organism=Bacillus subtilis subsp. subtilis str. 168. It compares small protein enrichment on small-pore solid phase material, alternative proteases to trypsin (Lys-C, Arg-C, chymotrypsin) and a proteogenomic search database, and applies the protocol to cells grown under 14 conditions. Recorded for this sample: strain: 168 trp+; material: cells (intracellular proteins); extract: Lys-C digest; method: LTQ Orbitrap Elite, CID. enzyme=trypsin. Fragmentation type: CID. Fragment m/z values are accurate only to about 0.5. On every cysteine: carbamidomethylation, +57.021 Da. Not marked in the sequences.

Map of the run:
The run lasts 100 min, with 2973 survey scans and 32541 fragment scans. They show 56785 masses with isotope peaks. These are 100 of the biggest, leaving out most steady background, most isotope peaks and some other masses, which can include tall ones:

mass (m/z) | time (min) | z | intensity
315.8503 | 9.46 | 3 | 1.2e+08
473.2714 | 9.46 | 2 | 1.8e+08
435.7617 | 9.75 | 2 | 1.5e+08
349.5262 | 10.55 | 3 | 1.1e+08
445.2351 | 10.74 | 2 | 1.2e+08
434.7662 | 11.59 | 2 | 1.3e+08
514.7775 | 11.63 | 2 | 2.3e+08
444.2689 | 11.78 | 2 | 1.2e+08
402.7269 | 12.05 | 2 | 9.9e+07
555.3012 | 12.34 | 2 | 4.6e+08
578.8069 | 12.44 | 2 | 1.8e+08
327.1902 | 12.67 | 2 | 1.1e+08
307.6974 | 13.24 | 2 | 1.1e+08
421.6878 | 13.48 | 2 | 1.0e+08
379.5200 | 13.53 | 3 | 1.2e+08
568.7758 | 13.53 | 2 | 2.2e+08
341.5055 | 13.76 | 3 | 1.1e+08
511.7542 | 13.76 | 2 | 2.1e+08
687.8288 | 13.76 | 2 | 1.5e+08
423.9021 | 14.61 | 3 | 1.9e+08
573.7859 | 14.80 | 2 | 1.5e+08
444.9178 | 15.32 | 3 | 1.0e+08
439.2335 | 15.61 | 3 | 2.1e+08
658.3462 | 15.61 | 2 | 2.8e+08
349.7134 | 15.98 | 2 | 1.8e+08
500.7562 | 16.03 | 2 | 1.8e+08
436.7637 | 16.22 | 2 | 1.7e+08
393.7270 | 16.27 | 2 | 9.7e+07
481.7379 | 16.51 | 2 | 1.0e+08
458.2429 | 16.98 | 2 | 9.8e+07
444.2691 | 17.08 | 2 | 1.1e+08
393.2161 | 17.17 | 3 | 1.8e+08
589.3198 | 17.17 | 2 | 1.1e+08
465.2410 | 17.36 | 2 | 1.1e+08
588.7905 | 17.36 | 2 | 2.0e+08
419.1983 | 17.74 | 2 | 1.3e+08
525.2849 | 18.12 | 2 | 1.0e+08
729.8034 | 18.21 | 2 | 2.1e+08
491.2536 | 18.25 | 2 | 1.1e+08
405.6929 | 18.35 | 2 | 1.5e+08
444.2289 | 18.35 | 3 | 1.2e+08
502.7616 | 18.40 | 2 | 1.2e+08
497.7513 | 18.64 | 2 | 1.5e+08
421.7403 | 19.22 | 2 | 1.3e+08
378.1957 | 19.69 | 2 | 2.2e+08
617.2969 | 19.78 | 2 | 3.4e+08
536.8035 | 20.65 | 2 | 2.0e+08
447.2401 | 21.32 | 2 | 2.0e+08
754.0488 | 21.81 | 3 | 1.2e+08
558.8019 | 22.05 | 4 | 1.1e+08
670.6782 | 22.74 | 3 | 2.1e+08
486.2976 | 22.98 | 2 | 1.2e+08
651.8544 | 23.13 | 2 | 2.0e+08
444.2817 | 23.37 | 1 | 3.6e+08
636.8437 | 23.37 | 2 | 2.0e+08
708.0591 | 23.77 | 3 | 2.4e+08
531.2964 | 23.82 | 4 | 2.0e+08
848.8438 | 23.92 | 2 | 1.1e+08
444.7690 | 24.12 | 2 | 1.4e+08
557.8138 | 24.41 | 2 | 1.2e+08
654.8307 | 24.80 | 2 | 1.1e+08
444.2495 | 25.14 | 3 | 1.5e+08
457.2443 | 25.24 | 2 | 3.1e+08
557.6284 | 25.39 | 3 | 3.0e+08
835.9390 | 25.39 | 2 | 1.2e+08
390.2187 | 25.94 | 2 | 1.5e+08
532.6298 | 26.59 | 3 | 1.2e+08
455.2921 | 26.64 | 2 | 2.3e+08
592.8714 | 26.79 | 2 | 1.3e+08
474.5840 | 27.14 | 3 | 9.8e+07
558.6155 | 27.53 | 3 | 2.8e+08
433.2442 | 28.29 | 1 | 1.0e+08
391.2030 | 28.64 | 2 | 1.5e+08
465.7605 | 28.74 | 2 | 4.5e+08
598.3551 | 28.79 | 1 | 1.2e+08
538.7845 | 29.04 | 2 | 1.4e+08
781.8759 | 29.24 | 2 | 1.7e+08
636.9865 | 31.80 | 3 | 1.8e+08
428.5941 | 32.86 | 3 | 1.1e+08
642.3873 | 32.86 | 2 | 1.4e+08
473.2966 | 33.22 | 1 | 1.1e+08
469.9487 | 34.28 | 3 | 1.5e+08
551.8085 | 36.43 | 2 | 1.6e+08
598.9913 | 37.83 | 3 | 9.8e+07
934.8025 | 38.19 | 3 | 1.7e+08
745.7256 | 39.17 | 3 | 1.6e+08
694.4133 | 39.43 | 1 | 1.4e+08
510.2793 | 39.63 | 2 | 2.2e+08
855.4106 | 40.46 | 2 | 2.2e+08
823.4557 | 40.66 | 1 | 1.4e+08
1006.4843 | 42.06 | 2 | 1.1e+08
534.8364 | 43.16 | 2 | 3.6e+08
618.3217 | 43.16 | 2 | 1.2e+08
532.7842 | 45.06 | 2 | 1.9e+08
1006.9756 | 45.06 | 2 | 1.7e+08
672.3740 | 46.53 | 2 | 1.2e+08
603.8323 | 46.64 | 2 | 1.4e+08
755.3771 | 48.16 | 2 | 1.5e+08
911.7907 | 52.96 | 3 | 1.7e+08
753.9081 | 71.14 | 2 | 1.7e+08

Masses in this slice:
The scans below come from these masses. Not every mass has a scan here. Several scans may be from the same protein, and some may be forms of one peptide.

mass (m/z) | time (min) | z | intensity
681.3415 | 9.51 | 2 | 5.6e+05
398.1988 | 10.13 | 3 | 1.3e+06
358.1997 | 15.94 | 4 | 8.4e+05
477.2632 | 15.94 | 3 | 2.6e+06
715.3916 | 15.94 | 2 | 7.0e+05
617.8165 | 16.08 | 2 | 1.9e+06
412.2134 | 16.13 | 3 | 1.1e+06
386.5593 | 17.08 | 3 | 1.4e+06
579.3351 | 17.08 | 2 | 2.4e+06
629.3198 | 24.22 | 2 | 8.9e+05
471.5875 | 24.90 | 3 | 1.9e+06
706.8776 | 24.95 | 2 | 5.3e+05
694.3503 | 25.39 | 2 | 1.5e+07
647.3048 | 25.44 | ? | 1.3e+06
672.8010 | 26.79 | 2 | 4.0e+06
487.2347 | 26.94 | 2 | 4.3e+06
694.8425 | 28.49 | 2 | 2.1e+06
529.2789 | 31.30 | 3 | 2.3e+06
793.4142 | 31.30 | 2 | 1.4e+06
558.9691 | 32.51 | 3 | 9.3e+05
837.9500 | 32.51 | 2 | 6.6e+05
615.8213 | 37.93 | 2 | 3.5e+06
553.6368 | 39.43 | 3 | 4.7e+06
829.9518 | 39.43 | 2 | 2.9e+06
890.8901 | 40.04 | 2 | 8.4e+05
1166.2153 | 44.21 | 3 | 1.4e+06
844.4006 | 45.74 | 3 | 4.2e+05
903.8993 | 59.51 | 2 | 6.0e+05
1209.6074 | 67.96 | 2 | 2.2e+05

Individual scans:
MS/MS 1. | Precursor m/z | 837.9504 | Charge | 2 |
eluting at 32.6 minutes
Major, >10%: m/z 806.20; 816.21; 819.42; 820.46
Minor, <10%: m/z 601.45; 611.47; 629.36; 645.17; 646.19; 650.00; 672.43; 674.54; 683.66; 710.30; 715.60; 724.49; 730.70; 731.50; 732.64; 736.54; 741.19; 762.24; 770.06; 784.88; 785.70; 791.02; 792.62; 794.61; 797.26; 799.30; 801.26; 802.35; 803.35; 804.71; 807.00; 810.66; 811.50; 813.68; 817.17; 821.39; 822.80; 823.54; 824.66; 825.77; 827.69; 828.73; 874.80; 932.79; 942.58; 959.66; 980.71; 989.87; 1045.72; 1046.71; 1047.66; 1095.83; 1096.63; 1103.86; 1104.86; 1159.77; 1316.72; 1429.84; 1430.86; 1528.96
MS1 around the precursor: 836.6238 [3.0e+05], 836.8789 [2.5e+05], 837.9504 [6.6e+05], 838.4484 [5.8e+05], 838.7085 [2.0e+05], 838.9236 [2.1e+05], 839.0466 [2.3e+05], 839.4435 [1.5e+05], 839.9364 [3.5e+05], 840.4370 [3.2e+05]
Peptide call: SPAEMLSPRM[Oxidation]SILVK (prob. 0.90)
Source protein: Uncharacterized protein YqkB (yqkB, P54565)
Assignments: 601.45 -> a6, 611.47 -> b6-H2O, 629.36 -> b6, 942.58 -> y8-NH3, 959.66 -> y8, 1046.71 -> y9, 1047.66 -> y9 isotope, 1159.77 -> y10, 1316.72 -> b12, 1429.84 -> b13, 1430.86 -> b13 isotope, 1528.96 -> b14

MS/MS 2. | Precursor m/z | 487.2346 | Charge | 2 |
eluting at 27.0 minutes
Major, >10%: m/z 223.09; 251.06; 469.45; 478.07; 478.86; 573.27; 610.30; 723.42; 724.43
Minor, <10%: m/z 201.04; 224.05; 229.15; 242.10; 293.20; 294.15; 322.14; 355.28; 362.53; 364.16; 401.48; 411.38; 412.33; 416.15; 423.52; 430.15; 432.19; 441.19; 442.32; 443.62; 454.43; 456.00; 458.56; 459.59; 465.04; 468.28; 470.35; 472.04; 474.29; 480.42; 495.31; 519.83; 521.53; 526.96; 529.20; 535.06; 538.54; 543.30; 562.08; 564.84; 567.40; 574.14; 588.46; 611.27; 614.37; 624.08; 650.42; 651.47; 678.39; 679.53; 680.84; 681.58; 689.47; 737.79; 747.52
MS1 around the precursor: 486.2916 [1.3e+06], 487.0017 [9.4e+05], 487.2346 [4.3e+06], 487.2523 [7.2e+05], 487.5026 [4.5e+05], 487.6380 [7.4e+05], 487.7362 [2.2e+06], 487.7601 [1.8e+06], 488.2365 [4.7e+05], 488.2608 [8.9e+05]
Peptide call: SYLDSNFK (prob. 0.95)
Source protein: Glutamate synthase [NADPH] small chain (gltB, O34399)
Assignments: 223.09 -> a2, 251.06 -> b2, 294.15 -> y2, 364.16 -> b3, 478.07 -> p-H2O²⁺, 495.31 -> y4, 610.30 -> y5, 611.27 -> y5 isotope, 723.42 -> y6, 724.43 -> y6 isotope

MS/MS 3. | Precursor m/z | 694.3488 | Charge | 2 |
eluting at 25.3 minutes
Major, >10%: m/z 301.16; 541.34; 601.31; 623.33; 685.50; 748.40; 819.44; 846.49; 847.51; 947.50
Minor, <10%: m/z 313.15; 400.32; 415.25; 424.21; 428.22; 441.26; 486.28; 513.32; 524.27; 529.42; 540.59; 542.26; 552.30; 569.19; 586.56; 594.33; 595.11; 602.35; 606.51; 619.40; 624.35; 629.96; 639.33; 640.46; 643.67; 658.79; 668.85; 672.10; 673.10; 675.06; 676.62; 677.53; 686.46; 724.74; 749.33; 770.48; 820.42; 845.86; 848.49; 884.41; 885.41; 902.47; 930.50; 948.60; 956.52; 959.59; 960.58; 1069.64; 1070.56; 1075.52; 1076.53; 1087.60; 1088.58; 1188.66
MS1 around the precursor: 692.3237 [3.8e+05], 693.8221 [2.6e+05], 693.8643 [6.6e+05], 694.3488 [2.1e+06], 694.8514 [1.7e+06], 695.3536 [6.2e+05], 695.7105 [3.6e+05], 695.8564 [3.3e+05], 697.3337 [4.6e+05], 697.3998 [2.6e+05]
Peptide call: QALQQAFDANPGK (prob. 0.99)
Source protein: Uncharacterized protein YqkB (yqkB, P54565)
Assignments: 301.16 -> y3, 313.15 -> b3, 415.25 -> y4, 424.21 -> b4-NH3, 441.26 -> b4, 486.28 -> y5, 541.34 -> a5, 552.30 -> b5-NH3, 601.31 -> y6, 602.35 -> y6 isotope, 623.33 -> b6-NH3, 624.35 -> b6-NH3 isotope, 685.50 -> p-H2O²⁺, 748.40 -> y7, 749.33 -> y7 isotope, 770.48 -> b7-NH3, 819.44 -> y8, 820.42 -> y8 isotope, 884.41 -> b8-H2O, 885.41 -> b8-NH3, 902.47 -> b8, 930.50 -> y9-NH3, 947.50 -> y9, 948.60 -> y9 isotope, 956.52 -> b9-NH3, 1070.56 -> b10-NH3, 1075.52 -> y10, 1076.53 -> y10 isotope, 1087.60 -> b10, 1088.58 -> b10 isotope, 1188.66 -> y11

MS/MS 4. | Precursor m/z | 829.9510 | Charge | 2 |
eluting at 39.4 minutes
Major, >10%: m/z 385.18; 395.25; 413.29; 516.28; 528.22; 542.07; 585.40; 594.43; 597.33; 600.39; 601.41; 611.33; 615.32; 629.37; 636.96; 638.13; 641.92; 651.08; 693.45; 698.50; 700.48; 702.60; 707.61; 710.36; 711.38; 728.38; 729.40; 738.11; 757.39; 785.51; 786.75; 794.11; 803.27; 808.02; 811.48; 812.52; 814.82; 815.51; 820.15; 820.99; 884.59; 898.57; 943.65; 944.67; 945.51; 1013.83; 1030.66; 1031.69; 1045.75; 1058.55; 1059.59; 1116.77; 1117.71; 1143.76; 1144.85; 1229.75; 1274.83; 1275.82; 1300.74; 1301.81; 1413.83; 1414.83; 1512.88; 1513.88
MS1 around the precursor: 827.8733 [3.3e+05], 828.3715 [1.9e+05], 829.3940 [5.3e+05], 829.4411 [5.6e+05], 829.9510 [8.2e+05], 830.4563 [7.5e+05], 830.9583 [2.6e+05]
Against scan 1, this peptide measures about 16.00 Da lighter. The peaks in common include scan 1's b6. Moved by the same mass: that scan's b12 to 1300.74, b13 to 1413.83, b14 to 1512.88, y8 to 943.65, y9 to 1030.66.
Peptide call: SPAEMLSPRMSILVK (prob. 0.99)
Source protein: Uncharacterized protein YqkB (yqkB, P54565)
Assignments: 385.18 -> b4, 516.28 -> b5, 611.33 -> b6-H2O, 629.37 -> b6, 638.13 -> y11²⁺, 651.08 -> b12²⁺, 702.60 -> y12²⁺, 707.61 -> b13²⁺, 738.11 -> y13²⁺, 786.75 -> y14²⁺, 820.99 -> p-H2O²⁺, 943.65 -> y8, 944.67 -> y8 isotope, 1030.66 -> y9, 1031.69 -> y9 isotope, 1143.76 -> y10, 1144.85 -> y10 isotope, 1274.83 -> y11, 1275.82 -> y11 isotope, 1300.74 -> b12, 1301.81 -> b12 isotope, 1413.83 -> b13, 1414.83 -> b13 isotope, 1512.88 -> b14, 1513.88 -> b14 isotope

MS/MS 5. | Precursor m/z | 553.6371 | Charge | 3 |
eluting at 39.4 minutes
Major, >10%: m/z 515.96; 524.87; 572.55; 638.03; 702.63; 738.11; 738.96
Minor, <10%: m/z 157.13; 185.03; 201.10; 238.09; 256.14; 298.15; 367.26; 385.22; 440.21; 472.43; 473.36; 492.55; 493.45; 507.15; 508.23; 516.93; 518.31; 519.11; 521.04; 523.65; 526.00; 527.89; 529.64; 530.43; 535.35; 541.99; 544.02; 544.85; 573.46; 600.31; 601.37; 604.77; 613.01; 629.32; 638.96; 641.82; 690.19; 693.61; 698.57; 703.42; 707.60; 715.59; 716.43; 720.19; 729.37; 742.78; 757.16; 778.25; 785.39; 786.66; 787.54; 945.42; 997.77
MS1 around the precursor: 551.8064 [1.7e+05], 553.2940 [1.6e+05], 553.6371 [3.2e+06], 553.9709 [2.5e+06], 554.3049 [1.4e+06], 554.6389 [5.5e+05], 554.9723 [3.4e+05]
Same neutral mass as scan 4, in a different charge state and at about the same time. Recurring here: that scan's b4, b6, b13²⁺, y11²⁺, y12²⁺, y13²⁺ and y14²⁺.
Peptide call: SPAEMLSPRMSILVK (prob. 0.99)
Source protein: Uncharacterized protein YqkB (yqkB, P54565)
Assignments: 185.03 -> b2, 238.09 -> b3-H2O, 256.14 -> b3, 385.22 -> b4, 515.96 -> y9²⁺, 524.87 -> y14³⁺, 572.55 -> y10²⁺, 629.32 -> b6, 638.03 -> y11²⁺, 702.63 -> y12²⁺, 707.60 -> b13²⁺, 716.43 -> b7, 738.11 -> y13²⁺, 757.16 -> b14²⁺, 786.66 -> y14²⁺

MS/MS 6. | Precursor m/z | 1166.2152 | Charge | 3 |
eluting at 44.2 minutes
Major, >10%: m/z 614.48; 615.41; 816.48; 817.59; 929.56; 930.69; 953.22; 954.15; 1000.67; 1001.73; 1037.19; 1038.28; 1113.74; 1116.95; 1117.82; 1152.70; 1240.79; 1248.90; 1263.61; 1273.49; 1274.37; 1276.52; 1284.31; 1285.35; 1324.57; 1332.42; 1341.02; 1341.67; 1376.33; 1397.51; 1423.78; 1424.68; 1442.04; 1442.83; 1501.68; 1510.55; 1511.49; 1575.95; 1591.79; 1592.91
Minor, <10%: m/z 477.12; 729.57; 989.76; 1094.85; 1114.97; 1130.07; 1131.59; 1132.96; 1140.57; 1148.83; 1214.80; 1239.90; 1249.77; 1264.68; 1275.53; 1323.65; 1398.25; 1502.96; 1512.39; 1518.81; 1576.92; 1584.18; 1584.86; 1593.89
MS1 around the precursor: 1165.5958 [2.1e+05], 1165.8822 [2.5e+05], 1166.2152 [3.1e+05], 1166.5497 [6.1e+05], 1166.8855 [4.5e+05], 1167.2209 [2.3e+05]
Peptide call: TN[Deamidated]NFPEFTGRVCPAPCEGSCTLAISDPAVSIK (prob. 0.35); or TNNFPEFTGRVCPAPCEGSCTLAISDPAVSIK as its M+1 isotope (prob. 0.30); or TNN[Deamidated]FPEFTGRVCPAPCEGSCTLAISDPAVSIK (prob. 0.25)
Deamidation and a 13C precursor both add about 1 Da.
Source protein: Glutamate synthase [NADPH] small chain (gltB, O34399)
Assignments for the leading candidate: 614.48 -> y6, 615.41 -> y6 isotope, 729.57 -> y7, 816.48 -> y8, 817.59 -> y8 isotope, 929.56 -> y9, 930.69 -> y9 isotope, 953.22 -> y18²⁺, 1000.67 -> y10, 1001.73 -> y10 isotope, 1037.19 -> y20²⁺, 1113.74 -> y11, 1116.95 -> y21²⁺, 1132.96 -> y31³⁺ or b20-H2O²⁺, 1214.80 -> y12, 1273.49 -> y24²⁺, 1323.65 -> y25²⁺, 1341.02 -> b24²⁺, 1397.51 -> y26²⁺, 1510.55 -> y28²⁺, 1518.81 -> y15, 1575.95 -> b29²⁺, 1584.18 -> y29²⁺

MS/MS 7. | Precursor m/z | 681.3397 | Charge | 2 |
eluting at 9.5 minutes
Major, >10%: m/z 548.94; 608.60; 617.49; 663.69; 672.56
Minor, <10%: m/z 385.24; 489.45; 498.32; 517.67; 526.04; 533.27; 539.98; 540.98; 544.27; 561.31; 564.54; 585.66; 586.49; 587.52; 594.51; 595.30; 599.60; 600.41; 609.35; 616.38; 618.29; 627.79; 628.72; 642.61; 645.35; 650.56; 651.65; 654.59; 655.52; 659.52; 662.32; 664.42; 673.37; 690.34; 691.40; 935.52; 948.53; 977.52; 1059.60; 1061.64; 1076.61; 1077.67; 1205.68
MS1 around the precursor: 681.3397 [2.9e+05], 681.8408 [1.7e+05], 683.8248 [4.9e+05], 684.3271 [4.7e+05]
Peptide call: unassigned

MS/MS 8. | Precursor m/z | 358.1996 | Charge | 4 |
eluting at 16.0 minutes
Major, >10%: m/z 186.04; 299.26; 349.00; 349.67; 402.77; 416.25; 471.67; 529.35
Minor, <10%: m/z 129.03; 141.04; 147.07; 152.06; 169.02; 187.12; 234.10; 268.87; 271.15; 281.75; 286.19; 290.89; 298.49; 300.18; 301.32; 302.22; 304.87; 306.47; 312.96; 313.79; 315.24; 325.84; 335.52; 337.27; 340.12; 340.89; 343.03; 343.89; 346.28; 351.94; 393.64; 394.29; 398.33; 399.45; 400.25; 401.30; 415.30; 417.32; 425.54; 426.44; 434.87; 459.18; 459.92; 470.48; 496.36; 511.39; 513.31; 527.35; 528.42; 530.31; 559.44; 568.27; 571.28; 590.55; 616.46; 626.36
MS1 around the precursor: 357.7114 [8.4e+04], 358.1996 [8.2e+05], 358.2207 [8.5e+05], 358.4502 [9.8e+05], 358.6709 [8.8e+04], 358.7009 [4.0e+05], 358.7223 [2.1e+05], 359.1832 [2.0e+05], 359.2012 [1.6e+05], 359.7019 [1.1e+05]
Peptide call: QRDLLIEGRDSK (prob. 0.99)
Source protein: Glutamate synthase [NADPH] small chain (gltB, O34399)
Assignments: 147.07 -> y1, 234.10 -> y2, 346.28 -> y6²⁺, 349.00 -> y3, 400.25 -> b3, 401.30 -> b3 isotope, 402.77 -> y7²⁺, 513.31 -> b4, 626.36 -> b5

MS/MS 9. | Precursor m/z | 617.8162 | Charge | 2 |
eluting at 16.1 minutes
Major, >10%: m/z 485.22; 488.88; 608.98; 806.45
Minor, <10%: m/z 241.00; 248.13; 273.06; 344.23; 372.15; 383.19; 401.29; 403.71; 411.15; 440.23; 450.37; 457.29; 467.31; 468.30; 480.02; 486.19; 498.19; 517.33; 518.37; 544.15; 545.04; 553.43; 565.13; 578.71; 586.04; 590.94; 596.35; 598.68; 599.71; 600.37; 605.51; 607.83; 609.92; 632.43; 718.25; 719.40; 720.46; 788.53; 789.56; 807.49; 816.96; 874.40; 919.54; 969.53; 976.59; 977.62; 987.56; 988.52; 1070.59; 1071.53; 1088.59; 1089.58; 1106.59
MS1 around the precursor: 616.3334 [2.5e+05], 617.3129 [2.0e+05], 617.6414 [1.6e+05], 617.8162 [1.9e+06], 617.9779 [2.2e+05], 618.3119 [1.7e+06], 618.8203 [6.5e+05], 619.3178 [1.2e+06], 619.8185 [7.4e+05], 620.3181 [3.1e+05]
Peptide call: EEGLSSDRITK (prob. 0.99)
Source protein: Homoserine dehydrogenase (hom, P19582)
Assignments: 344.23 -> y3-NH3, 485.22 -> b9-H2O²⁺, 488.88 -> y9²⁺, 517.33 -> y4, 518.37 -> y4 isotope, 553.43 -> y10²⁺, 608.98 -> p-H2O²⁺, 719.40 -> y6, 720.46 -> y6 isotope, 806.45 -> y7, 807.49 -> y7 isotope, 976.59 -> y9, 977.62 -> y9 isotope, 987.56 -> b9, 988.52 -> b9 isotope, 1070.59 -> b10-H2O

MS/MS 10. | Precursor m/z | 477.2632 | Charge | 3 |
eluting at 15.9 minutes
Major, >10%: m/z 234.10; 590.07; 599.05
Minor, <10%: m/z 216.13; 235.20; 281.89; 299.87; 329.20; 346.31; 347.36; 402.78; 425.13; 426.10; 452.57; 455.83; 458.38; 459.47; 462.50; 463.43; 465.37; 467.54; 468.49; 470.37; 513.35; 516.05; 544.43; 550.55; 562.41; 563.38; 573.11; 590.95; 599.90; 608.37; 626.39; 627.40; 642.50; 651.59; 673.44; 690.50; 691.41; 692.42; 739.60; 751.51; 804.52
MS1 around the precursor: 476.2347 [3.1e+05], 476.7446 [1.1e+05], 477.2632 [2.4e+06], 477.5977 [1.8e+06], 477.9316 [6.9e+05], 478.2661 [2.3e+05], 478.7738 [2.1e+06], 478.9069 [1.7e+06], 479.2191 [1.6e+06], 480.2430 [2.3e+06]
The same neutral mass as scan 8, at another charge and at about the same time. The peaks in common include scan 8's b4, b5, y2 and y7²⁺.
Peptide call: QRDLLIEGRDSK (prob. 0.99)
Source protein: Glutamate synthase [NADPH] small chain (gltB, O34399)
Assignments: 234.10 -> y2, 281.89 -> y5²⁺, 402.78 -> y7²⁺, 513.35 -> b4, 562.41 -> y5, 563.38 -> y5 isotope, 590.07 -> b10-H2O²⁺, 599.05 -> b10²⁺, 626.39 -> b5, 627.40 -> b5 isotope, 651.59 -> y11²⁺, 691.41 -> y6, 692.42 -> y6 isotope

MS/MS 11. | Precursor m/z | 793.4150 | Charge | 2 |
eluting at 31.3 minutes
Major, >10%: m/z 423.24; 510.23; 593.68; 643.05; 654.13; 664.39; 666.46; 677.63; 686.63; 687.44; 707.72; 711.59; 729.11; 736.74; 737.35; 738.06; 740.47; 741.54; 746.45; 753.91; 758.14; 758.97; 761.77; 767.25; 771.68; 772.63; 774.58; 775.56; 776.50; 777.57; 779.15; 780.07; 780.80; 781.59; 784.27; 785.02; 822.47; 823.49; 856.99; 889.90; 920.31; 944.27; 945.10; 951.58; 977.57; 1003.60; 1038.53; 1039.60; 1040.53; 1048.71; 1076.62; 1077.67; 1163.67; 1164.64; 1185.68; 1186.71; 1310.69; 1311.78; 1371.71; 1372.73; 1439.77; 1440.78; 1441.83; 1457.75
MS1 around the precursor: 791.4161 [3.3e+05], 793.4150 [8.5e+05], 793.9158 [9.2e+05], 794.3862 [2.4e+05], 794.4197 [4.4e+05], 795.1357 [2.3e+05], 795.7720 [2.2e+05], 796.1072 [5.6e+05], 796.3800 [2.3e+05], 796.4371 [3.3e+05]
Peptide call: ITSVFSERGVSFEK (prob. 0.99)
Source protein: Homoserine dehydrogenase (hom, P19582)
Assignments: 423.24 -> y3, 510.23 -> y4, 643.05 -> y11²⁺, 666.46 -> y6, 686.63 -> y12²⁺, 737.35 -> y13²⁺, 746.45 -> b7-H2O, 784.27 -> p-H2O²⁺, 822.47 -> y7, 823.49 -> y7 isotope, 951.58 -> y8, 977.57 -> b9, 1038.53 -> y9, 1076.62 -> b10, 1077.67 -> b10 isotope, 1163.67 -> b11, 1164.64 -> b11 isotope, 1185.68 -> y10, 1186.71 -> y10 isotope, 1310.69 -> b12, 1311.78 -> b12 isotope, 1371.71 -> y12, 1372.73 -> y12 isotope, 1439.77 -> b13, 1440.78 -> b13 isotope

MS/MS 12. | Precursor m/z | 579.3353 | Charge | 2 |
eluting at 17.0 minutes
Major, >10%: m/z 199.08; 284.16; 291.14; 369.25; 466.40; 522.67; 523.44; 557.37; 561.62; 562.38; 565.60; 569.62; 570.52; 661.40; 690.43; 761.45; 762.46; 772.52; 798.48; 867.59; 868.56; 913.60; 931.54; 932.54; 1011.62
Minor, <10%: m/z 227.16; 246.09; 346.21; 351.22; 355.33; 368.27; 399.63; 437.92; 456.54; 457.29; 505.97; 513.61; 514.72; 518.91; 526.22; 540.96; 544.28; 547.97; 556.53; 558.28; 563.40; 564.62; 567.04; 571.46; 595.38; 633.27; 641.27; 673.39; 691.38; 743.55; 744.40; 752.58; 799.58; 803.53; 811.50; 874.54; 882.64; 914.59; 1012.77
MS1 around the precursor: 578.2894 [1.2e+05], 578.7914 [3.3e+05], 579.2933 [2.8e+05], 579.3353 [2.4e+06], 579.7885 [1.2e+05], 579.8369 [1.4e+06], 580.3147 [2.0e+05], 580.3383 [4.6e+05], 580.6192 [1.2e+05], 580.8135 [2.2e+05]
Peptide call: LIGIAQRDGSK (prob. 0.99)
Source protein: Homoserine dehydrogenase (hom, P19582)
Assignments: 227.16 -> b2, 284.16 -> b3, 291.14 -> y3, 369.25 -> a4, 437.92 -> y8²⁺, 466.40 -> y9²⁺, 522.67 -> y10²⁺, 544.28 -> y5-H2O, 562.38 -> y5, 563.40 -> y5 isotope, 570.52 -> p-H2O²⁺, 673.39 -> y6-NH3, 690.43 -> y6, 691.38 -> y6 isotope, 743.55 -> y7-H2O, 752.58 -> b7, 761.45 -> y7, 762.46 -> y7 isotope, 867.59 -> b8, 868.56 -> b8 isotope, 874.54 -> y8, 913.60 -> y9-H2O, 914.59 -> y9-H2O isotope, 931.54 -> y9, 932.54 -> y9 isotope, 1011.62 -> b10, 1012.77 -> b10 isotope

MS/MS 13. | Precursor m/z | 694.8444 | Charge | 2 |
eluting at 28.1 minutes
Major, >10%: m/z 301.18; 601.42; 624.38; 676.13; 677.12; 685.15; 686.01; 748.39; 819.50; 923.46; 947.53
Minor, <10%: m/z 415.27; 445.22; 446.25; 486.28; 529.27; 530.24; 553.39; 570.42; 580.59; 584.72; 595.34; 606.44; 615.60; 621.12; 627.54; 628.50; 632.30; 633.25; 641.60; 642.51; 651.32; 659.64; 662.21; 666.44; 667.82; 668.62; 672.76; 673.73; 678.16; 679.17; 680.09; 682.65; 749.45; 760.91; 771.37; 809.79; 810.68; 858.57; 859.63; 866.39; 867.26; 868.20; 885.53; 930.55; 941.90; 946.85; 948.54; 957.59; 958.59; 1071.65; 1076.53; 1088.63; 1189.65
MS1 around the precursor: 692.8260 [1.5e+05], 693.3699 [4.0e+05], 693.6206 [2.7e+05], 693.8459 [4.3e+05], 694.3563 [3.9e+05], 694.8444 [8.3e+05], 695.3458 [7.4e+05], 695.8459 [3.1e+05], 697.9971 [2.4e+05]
Against scan 3, this peptide measures about 0.99 Da heavier. Shared peaks include scan 3's y3, y4, y5, y6, y7, y8 and y9.
Peptide call: QALQ[Deamidated]QAFDANPGK (prob. 0.65); or QALQQ[Deamidated]AFDANPGK (prob. 0.30)
Localization is not certain.
Source protein: Uncharacterized protein YqkB (yqkB, P54565)
Assignments for the leading candidate: 301.18 -> y3, 415.27 -> y4, 486.28 -> y5, 553.39 -> b5-NH3, 570.42 -> b5, 595.34 -> y11²⁺, 601.42 -> y6, 624.38 -> b6-NH3, 686.01 -> p-H2O²⁺, 748.39 -> y7, 749.45 -> y7 isotope, 771.37 -> b7-NH3, 819.50 -> y8, 885.53 -> b8-H2O, 930.55 -> y9-NH3, 947.53 -> y9, 948.54 -> y9 isotope, 1076.53 -> y10, 1088.63 -> b10, 1189.65 -> y11

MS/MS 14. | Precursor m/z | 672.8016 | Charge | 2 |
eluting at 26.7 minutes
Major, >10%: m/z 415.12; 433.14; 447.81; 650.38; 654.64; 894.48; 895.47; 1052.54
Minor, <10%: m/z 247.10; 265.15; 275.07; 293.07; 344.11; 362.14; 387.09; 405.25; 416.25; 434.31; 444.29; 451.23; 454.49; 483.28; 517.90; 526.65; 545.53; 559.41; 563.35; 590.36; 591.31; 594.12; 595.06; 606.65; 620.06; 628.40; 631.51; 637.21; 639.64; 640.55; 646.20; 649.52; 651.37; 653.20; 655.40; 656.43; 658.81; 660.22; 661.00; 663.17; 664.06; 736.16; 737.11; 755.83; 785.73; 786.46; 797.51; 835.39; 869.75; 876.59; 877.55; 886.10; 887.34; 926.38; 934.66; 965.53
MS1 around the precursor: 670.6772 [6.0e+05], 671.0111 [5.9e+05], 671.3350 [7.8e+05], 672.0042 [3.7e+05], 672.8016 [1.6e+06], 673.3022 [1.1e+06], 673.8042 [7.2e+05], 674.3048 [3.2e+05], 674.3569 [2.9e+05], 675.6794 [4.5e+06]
Peptide call: EYSAPFSEEASK (prob. 0.99)
Source protein: Glutamate synthase [NADPH] small chain (gltB, O34399)
Assignments: 265.15 -> a2, 275.07 -> b2-H2O, 293.07 -> b2, 362.14 -> b3-H2O, 433.14 -> b4-H2O, 434.31 -> y4, 447.81 -> y8²⁺, 483.28 -> y9²⁺, 563.35 -> y5, 650.38 -> y6, 651.37 -> y6 isotope, 797.51 -> y7, 894.48 -> y8, 895.47 -> y8 isotope, 965.53 -> y9, 1052.54 -> y10

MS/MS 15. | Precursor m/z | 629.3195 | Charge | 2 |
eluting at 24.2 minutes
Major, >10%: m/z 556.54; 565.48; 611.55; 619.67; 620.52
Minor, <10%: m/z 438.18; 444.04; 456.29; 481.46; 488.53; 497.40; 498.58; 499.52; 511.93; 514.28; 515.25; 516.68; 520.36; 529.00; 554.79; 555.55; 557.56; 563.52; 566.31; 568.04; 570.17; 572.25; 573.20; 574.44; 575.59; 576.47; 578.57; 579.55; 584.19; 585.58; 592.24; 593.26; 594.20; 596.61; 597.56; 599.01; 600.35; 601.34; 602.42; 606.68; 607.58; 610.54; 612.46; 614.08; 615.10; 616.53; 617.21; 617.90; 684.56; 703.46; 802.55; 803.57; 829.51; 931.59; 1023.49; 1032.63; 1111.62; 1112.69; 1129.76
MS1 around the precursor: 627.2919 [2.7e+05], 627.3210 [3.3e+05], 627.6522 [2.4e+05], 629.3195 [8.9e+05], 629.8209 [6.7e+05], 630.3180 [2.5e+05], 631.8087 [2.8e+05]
Peptide call: GAPTEVENELAK (prob. 0.99)
Source protein: Glutamate-1-semialdehyde 2,1-aminomutase (hemL, P30949)
Assignments: 456.29 -> b5, 556.54 -> y10-H2O²⁺ or y5-H2O, 565.48 -> y10²⁺, 574.44 -> y5, 620.52 -> p-H2O²⁺, 703.46 -> y6, 802.55 -> y7, 803.57 -> y7 isotope, 931.59 -> y8, 1129.76 -> y10

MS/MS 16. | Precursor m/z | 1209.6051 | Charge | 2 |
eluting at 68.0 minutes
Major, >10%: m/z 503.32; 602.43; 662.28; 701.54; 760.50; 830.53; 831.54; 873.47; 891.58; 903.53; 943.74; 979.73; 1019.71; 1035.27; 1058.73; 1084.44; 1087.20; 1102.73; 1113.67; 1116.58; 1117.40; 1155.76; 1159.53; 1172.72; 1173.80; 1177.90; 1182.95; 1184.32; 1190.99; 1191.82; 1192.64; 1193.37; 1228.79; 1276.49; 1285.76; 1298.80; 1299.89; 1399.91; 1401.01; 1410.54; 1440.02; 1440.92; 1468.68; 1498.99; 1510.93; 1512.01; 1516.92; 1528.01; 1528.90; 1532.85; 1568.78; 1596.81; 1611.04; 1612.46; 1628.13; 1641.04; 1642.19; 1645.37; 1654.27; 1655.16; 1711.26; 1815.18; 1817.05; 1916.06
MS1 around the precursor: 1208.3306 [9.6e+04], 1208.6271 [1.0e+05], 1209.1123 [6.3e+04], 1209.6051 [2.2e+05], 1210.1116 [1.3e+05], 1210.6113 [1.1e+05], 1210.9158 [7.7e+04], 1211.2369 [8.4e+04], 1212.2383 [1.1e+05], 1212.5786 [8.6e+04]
Peptide call: EADFSDILQNLNDLEVVQEVK (prob. 0.99)
Source protein: Homoserine dehydrogenase (hom, P19582)
Assignments: 503.32 -> y4, 602.43 -> y5, 701.54 -> y6, 760.50 -> b7-H2O, 830.53 -> y7, 873.47 -> b8-H2O, 891.58 -> b8, 943.74 -> y8, 1019.71 -> b9, 1058.73 -> y9, 1116.58 -> b10-NH3, 1155.76 -> y10-NH3, 1172.72 -> y10, 1173.80 -> y10 isotope, 1228.79 -> b11-H2O, 1285.76 -> y11, 1399.91 -> y12, 1401.01 -> y12 isotope, 1510.93 -> y13-NH3, 1512.01 -> y13-NH3 isotope, 1528.01 -> y13, 1528.90 -> y13 isotope, 1641.04 -> y14, 1642.19 -> y14 isotope, 1817.05 -> b16, 1916.06 -> b17

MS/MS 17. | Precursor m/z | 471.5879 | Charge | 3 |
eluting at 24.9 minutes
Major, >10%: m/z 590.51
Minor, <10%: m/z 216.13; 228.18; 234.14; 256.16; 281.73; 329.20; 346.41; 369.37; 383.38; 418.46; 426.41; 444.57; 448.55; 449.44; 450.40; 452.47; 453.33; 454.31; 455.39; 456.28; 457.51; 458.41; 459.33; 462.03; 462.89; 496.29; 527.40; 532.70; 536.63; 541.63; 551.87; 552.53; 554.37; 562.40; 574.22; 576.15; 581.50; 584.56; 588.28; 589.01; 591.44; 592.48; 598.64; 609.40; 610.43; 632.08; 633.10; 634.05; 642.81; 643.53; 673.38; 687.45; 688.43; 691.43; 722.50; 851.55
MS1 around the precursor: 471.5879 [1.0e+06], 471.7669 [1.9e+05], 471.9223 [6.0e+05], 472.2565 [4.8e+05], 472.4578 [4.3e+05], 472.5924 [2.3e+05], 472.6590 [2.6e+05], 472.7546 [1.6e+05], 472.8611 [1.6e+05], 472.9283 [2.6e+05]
Against scan 10, the neutral mass is about 17.03 Da lighter. Recurring here: scan 10's y2, y5 and y6. Moved by the same mass, divided by the ion's charge: scan 10's b4 to 496.29, b5 to 609.40, b10²⁺ to 590.51.
Peptide call: [Gln->pyro-Glu]-QRDLLIEGRDSK (prob. 0.99)
Source protein: Glutamate synthase [NADPH] small chain (gltB, O34399)
Assignments: 234.14 -> y2, 459.33 -> y8²⁺, 496.29 -> b4, 562.40 -> y5, 590.51 -> b10²⁺, 609.40 -> b5, 610.43 -> b5 isotope, 634.05 -> b11²⁺, 691.43 -> y6

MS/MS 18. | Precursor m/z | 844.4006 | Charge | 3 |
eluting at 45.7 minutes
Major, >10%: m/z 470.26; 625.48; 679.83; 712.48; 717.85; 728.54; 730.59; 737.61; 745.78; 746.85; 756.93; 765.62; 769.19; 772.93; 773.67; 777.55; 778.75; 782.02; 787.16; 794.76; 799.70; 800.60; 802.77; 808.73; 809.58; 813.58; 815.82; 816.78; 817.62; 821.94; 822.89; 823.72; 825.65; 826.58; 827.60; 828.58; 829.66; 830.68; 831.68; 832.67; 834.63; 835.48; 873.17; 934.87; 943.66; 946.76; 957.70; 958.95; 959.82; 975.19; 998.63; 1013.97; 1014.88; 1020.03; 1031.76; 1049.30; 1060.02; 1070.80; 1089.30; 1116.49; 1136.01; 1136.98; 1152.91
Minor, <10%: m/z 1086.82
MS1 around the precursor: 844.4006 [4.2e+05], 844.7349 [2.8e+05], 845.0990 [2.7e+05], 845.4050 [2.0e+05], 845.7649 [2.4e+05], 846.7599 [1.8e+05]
Peptide call: [Delta:H(2)C(2)]-EAQDLGFAEADPTSDVEGLDAARK (prob. 0.35)
Source protein: Homoserine dehydrogenase (hom, P19582), if the peptide is right
Assignments: 470.26 -> b4, 679.83 -> y13²⁺, 737.61 -> y14²⁺, 772.93 -> y15²⁺, 873.17 -> y17²⁺, 946.76 -> y18²⁺, 975.19 -> y19²⁺, 1031.76 -> y20²⁺, 1089.30 -> y21²⁺

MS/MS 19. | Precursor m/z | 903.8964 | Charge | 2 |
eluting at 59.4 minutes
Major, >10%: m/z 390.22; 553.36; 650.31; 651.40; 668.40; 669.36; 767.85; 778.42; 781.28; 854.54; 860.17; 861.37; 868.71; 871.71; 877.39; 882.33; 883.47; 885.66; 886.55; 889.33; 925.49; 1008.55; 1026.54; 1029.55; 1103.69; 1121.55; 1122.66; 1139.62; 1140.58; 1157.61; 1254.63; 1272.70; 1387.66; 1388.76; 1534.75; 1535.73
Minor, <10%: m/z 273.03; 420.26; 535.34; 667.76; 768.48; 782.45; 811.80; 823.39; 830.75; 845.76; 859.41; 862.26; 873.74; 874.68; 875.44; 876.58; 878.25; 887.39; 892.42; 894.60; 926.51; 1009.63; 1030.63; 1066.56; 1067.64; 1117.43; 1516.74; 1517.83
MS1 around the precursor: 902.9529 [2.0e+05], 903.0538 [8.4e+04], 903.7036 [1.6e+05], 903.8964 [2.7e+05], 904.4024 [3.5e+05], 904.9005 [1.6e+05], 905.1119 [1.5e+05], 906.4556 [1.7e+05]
Peptide call: [Delta:H(2)C(2)]-VFFDDQM[Oxidation]TIDYNEK (prob. 0.80)
Source protein: Uncharacterized protein YqkB (yqkB, P54565), if the peptide is right
Assignments: 390.22 -> y3, 420.26 -> b3, 553.36 -> y4, 650.31 -> b5, 668.40 -> y5, 669.36 -> y5 isotope, 767.85 -> y12²⁺, 778.42 -> b6, 882.33 -> y7, 883.47 -> y7 isotope, 925.49 -> b7, 926.51 -> b7 isotope, 1008.55 -> b8-H2O, 1026.54 -> b8, 1029.55 -> y8, 1030.63 -> y8 isotope, 1121.55 -> b9-H2O, 1122.66 -> b9-H2O isotope, 1139.62 -> b9, 1157.61 -> y9, 1254.63 -> b10, 1272.70 -> y10, 1387.66 -> y11, 1388.76 -> y11 isotope, 1516.74 -> y12-H2O, 1517.83 -> y12-H2O isotope, 1534.75 -> y12, 1535.73 -> y12 isotope

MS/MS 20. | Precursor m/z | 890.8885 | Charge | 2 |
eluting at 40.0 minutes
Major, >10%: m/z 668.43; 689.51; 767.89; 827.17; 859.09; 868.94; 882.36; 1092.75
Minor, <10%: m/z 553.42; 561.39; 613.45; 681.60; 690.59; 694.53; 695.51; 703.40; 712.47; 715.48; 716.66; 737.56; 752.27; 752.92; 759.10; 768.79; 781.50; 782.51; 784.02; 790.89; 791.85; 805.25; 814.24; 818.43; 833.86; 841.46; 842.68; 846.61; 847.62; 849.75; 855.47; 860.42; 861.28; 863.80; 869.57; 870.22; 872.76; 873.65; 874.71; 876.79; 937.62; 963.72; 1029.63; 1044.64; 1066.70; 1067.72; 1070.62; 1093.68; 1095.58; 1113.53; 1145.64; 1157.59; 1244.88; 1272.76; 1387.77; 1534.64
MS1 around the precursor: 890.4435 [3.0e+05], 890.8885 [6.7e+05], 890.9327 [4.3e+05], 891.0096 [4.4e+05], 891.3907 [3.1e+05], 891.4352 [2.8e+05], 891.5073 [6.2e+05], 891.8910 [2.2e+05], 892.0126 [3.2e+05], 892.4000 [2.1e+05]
Peptide call: VFFDDQM[Oxidation]TIDYNEK (prob. 0.99)
Source protein: Uncharacterized protein YqkB (yqkB, P54565)
Assignments: 553.42 -> y4, 668.43 -> y5, 752.27 -> b6, 767.89 -> y12²⁺, 781.50 -> y6, 1029.63 -> y8, 1095.58 -> b9-H2O, 1113.53 -> b9, 1157.59 -> y9, 1387.77 -> y11, 1534.64 -> y12

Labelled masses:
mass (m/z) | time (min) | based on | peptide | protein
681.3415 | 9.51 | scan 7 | unassigned | -
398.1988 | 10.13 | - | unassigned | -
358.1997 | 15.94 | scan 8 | QRDLLIEGRDSK | gltB
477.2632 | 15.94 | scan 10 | QRDLLIEGRDSK | gltB
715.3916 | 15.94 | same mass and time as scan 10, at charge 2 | QRDLLIEGRDSK | gltB
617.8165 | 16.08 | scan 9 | EEGLSSDRITK | hom
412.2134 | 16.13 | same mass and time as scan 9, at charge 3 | EEGLSSDRITK | hom
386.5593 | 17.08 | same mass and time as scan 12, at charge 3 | LIGIAQRDGSK | hom
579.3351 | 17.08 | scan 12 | LIGIAQRDGSK | hom
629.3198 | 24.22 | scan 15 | GAPTEVENELAK | hemL
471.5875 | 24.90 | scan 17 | [Gln->pyro-Glu]-QRDLLIEGRDSK | gltB
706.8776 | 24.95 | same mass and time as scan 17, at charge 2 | [Gln->pyro-Glu]-QRDLLIEGRDSK | gltB
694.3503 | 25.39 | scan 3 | QALQQAFDANPGK | yqkB
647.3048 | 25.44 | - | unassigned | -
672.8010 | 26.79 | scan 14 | EYSAPFSEEASK | gltB
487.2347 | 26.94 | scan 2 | SYLDSNFK | gltB
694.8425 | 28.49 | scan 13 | QALQ[Deamidated]QAFDANPGK (site uncertain) | yqkB
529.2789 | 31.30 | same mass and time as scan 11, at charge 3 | ITSVFSERGVSFEK | hom
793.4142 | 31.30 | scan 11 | ITSVFSERGVSFEK | hom
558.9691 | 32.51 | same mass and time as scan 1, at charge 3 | SPAEMLSPRM[Oxidation]SILVK | yqkB
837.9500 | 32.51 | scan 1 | SPAEMLSPRM[Oxidation]SILVK | yqkB
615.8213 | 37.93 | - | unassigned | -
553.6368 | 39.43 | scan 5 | SPAEMLSPRMSILVK | yqkB
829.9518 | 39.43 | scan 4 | SPAEMLSPRMSILVK | yqkB
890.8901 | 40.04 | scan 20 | VFFDDQM[Oxidation]TIDYNEK | yqkB
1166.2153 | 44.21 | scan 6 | TN[Deamidated]NFPEFTGRVCPAPCEGSCTLAISDPAVSIK (uncertain) | gltB
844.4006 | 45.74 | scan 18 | [Delta:H(2)C(2)]-EAQDLGFAEADPTSDVEGLDAARK (only a guess) | hom, if the peptide is right
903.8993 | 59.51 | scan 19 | [Delta:H(2)C(2)]-VFFDDQM[Oxidation]TIDYNEK (uncertain) | yqkB, if the peptide is right
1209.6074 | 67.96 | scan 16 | EADFSDILQNLNDLEVVQEVK | hom

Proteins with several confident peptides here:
- Scans 1, 3, 4, 5, 13 and 20: 3 peptides of Uncharacterized protein YqkB (yqkB, P54565). These scans cover residues 11-23, 72-85 and 93-107 of its 107 residues. Scan 19 may belong here too.
- Scans 2, 6, 8, 10, 14 and 17: 4 peptides of Glutamate synthase [NADPH] small chain (gltB, O34399). These scans cover residues 29-40, 95-126, 250-261 and 276-283 of its 493 residues.
- Scans 9, 11, 12 and 16: 4 peptides of Homoserine dehydrogenase (hom, P19582). These scans cover residues 143-153, 248-258, 365-378 and 402-422 of its 433 residues. Scan 18 may belong here too.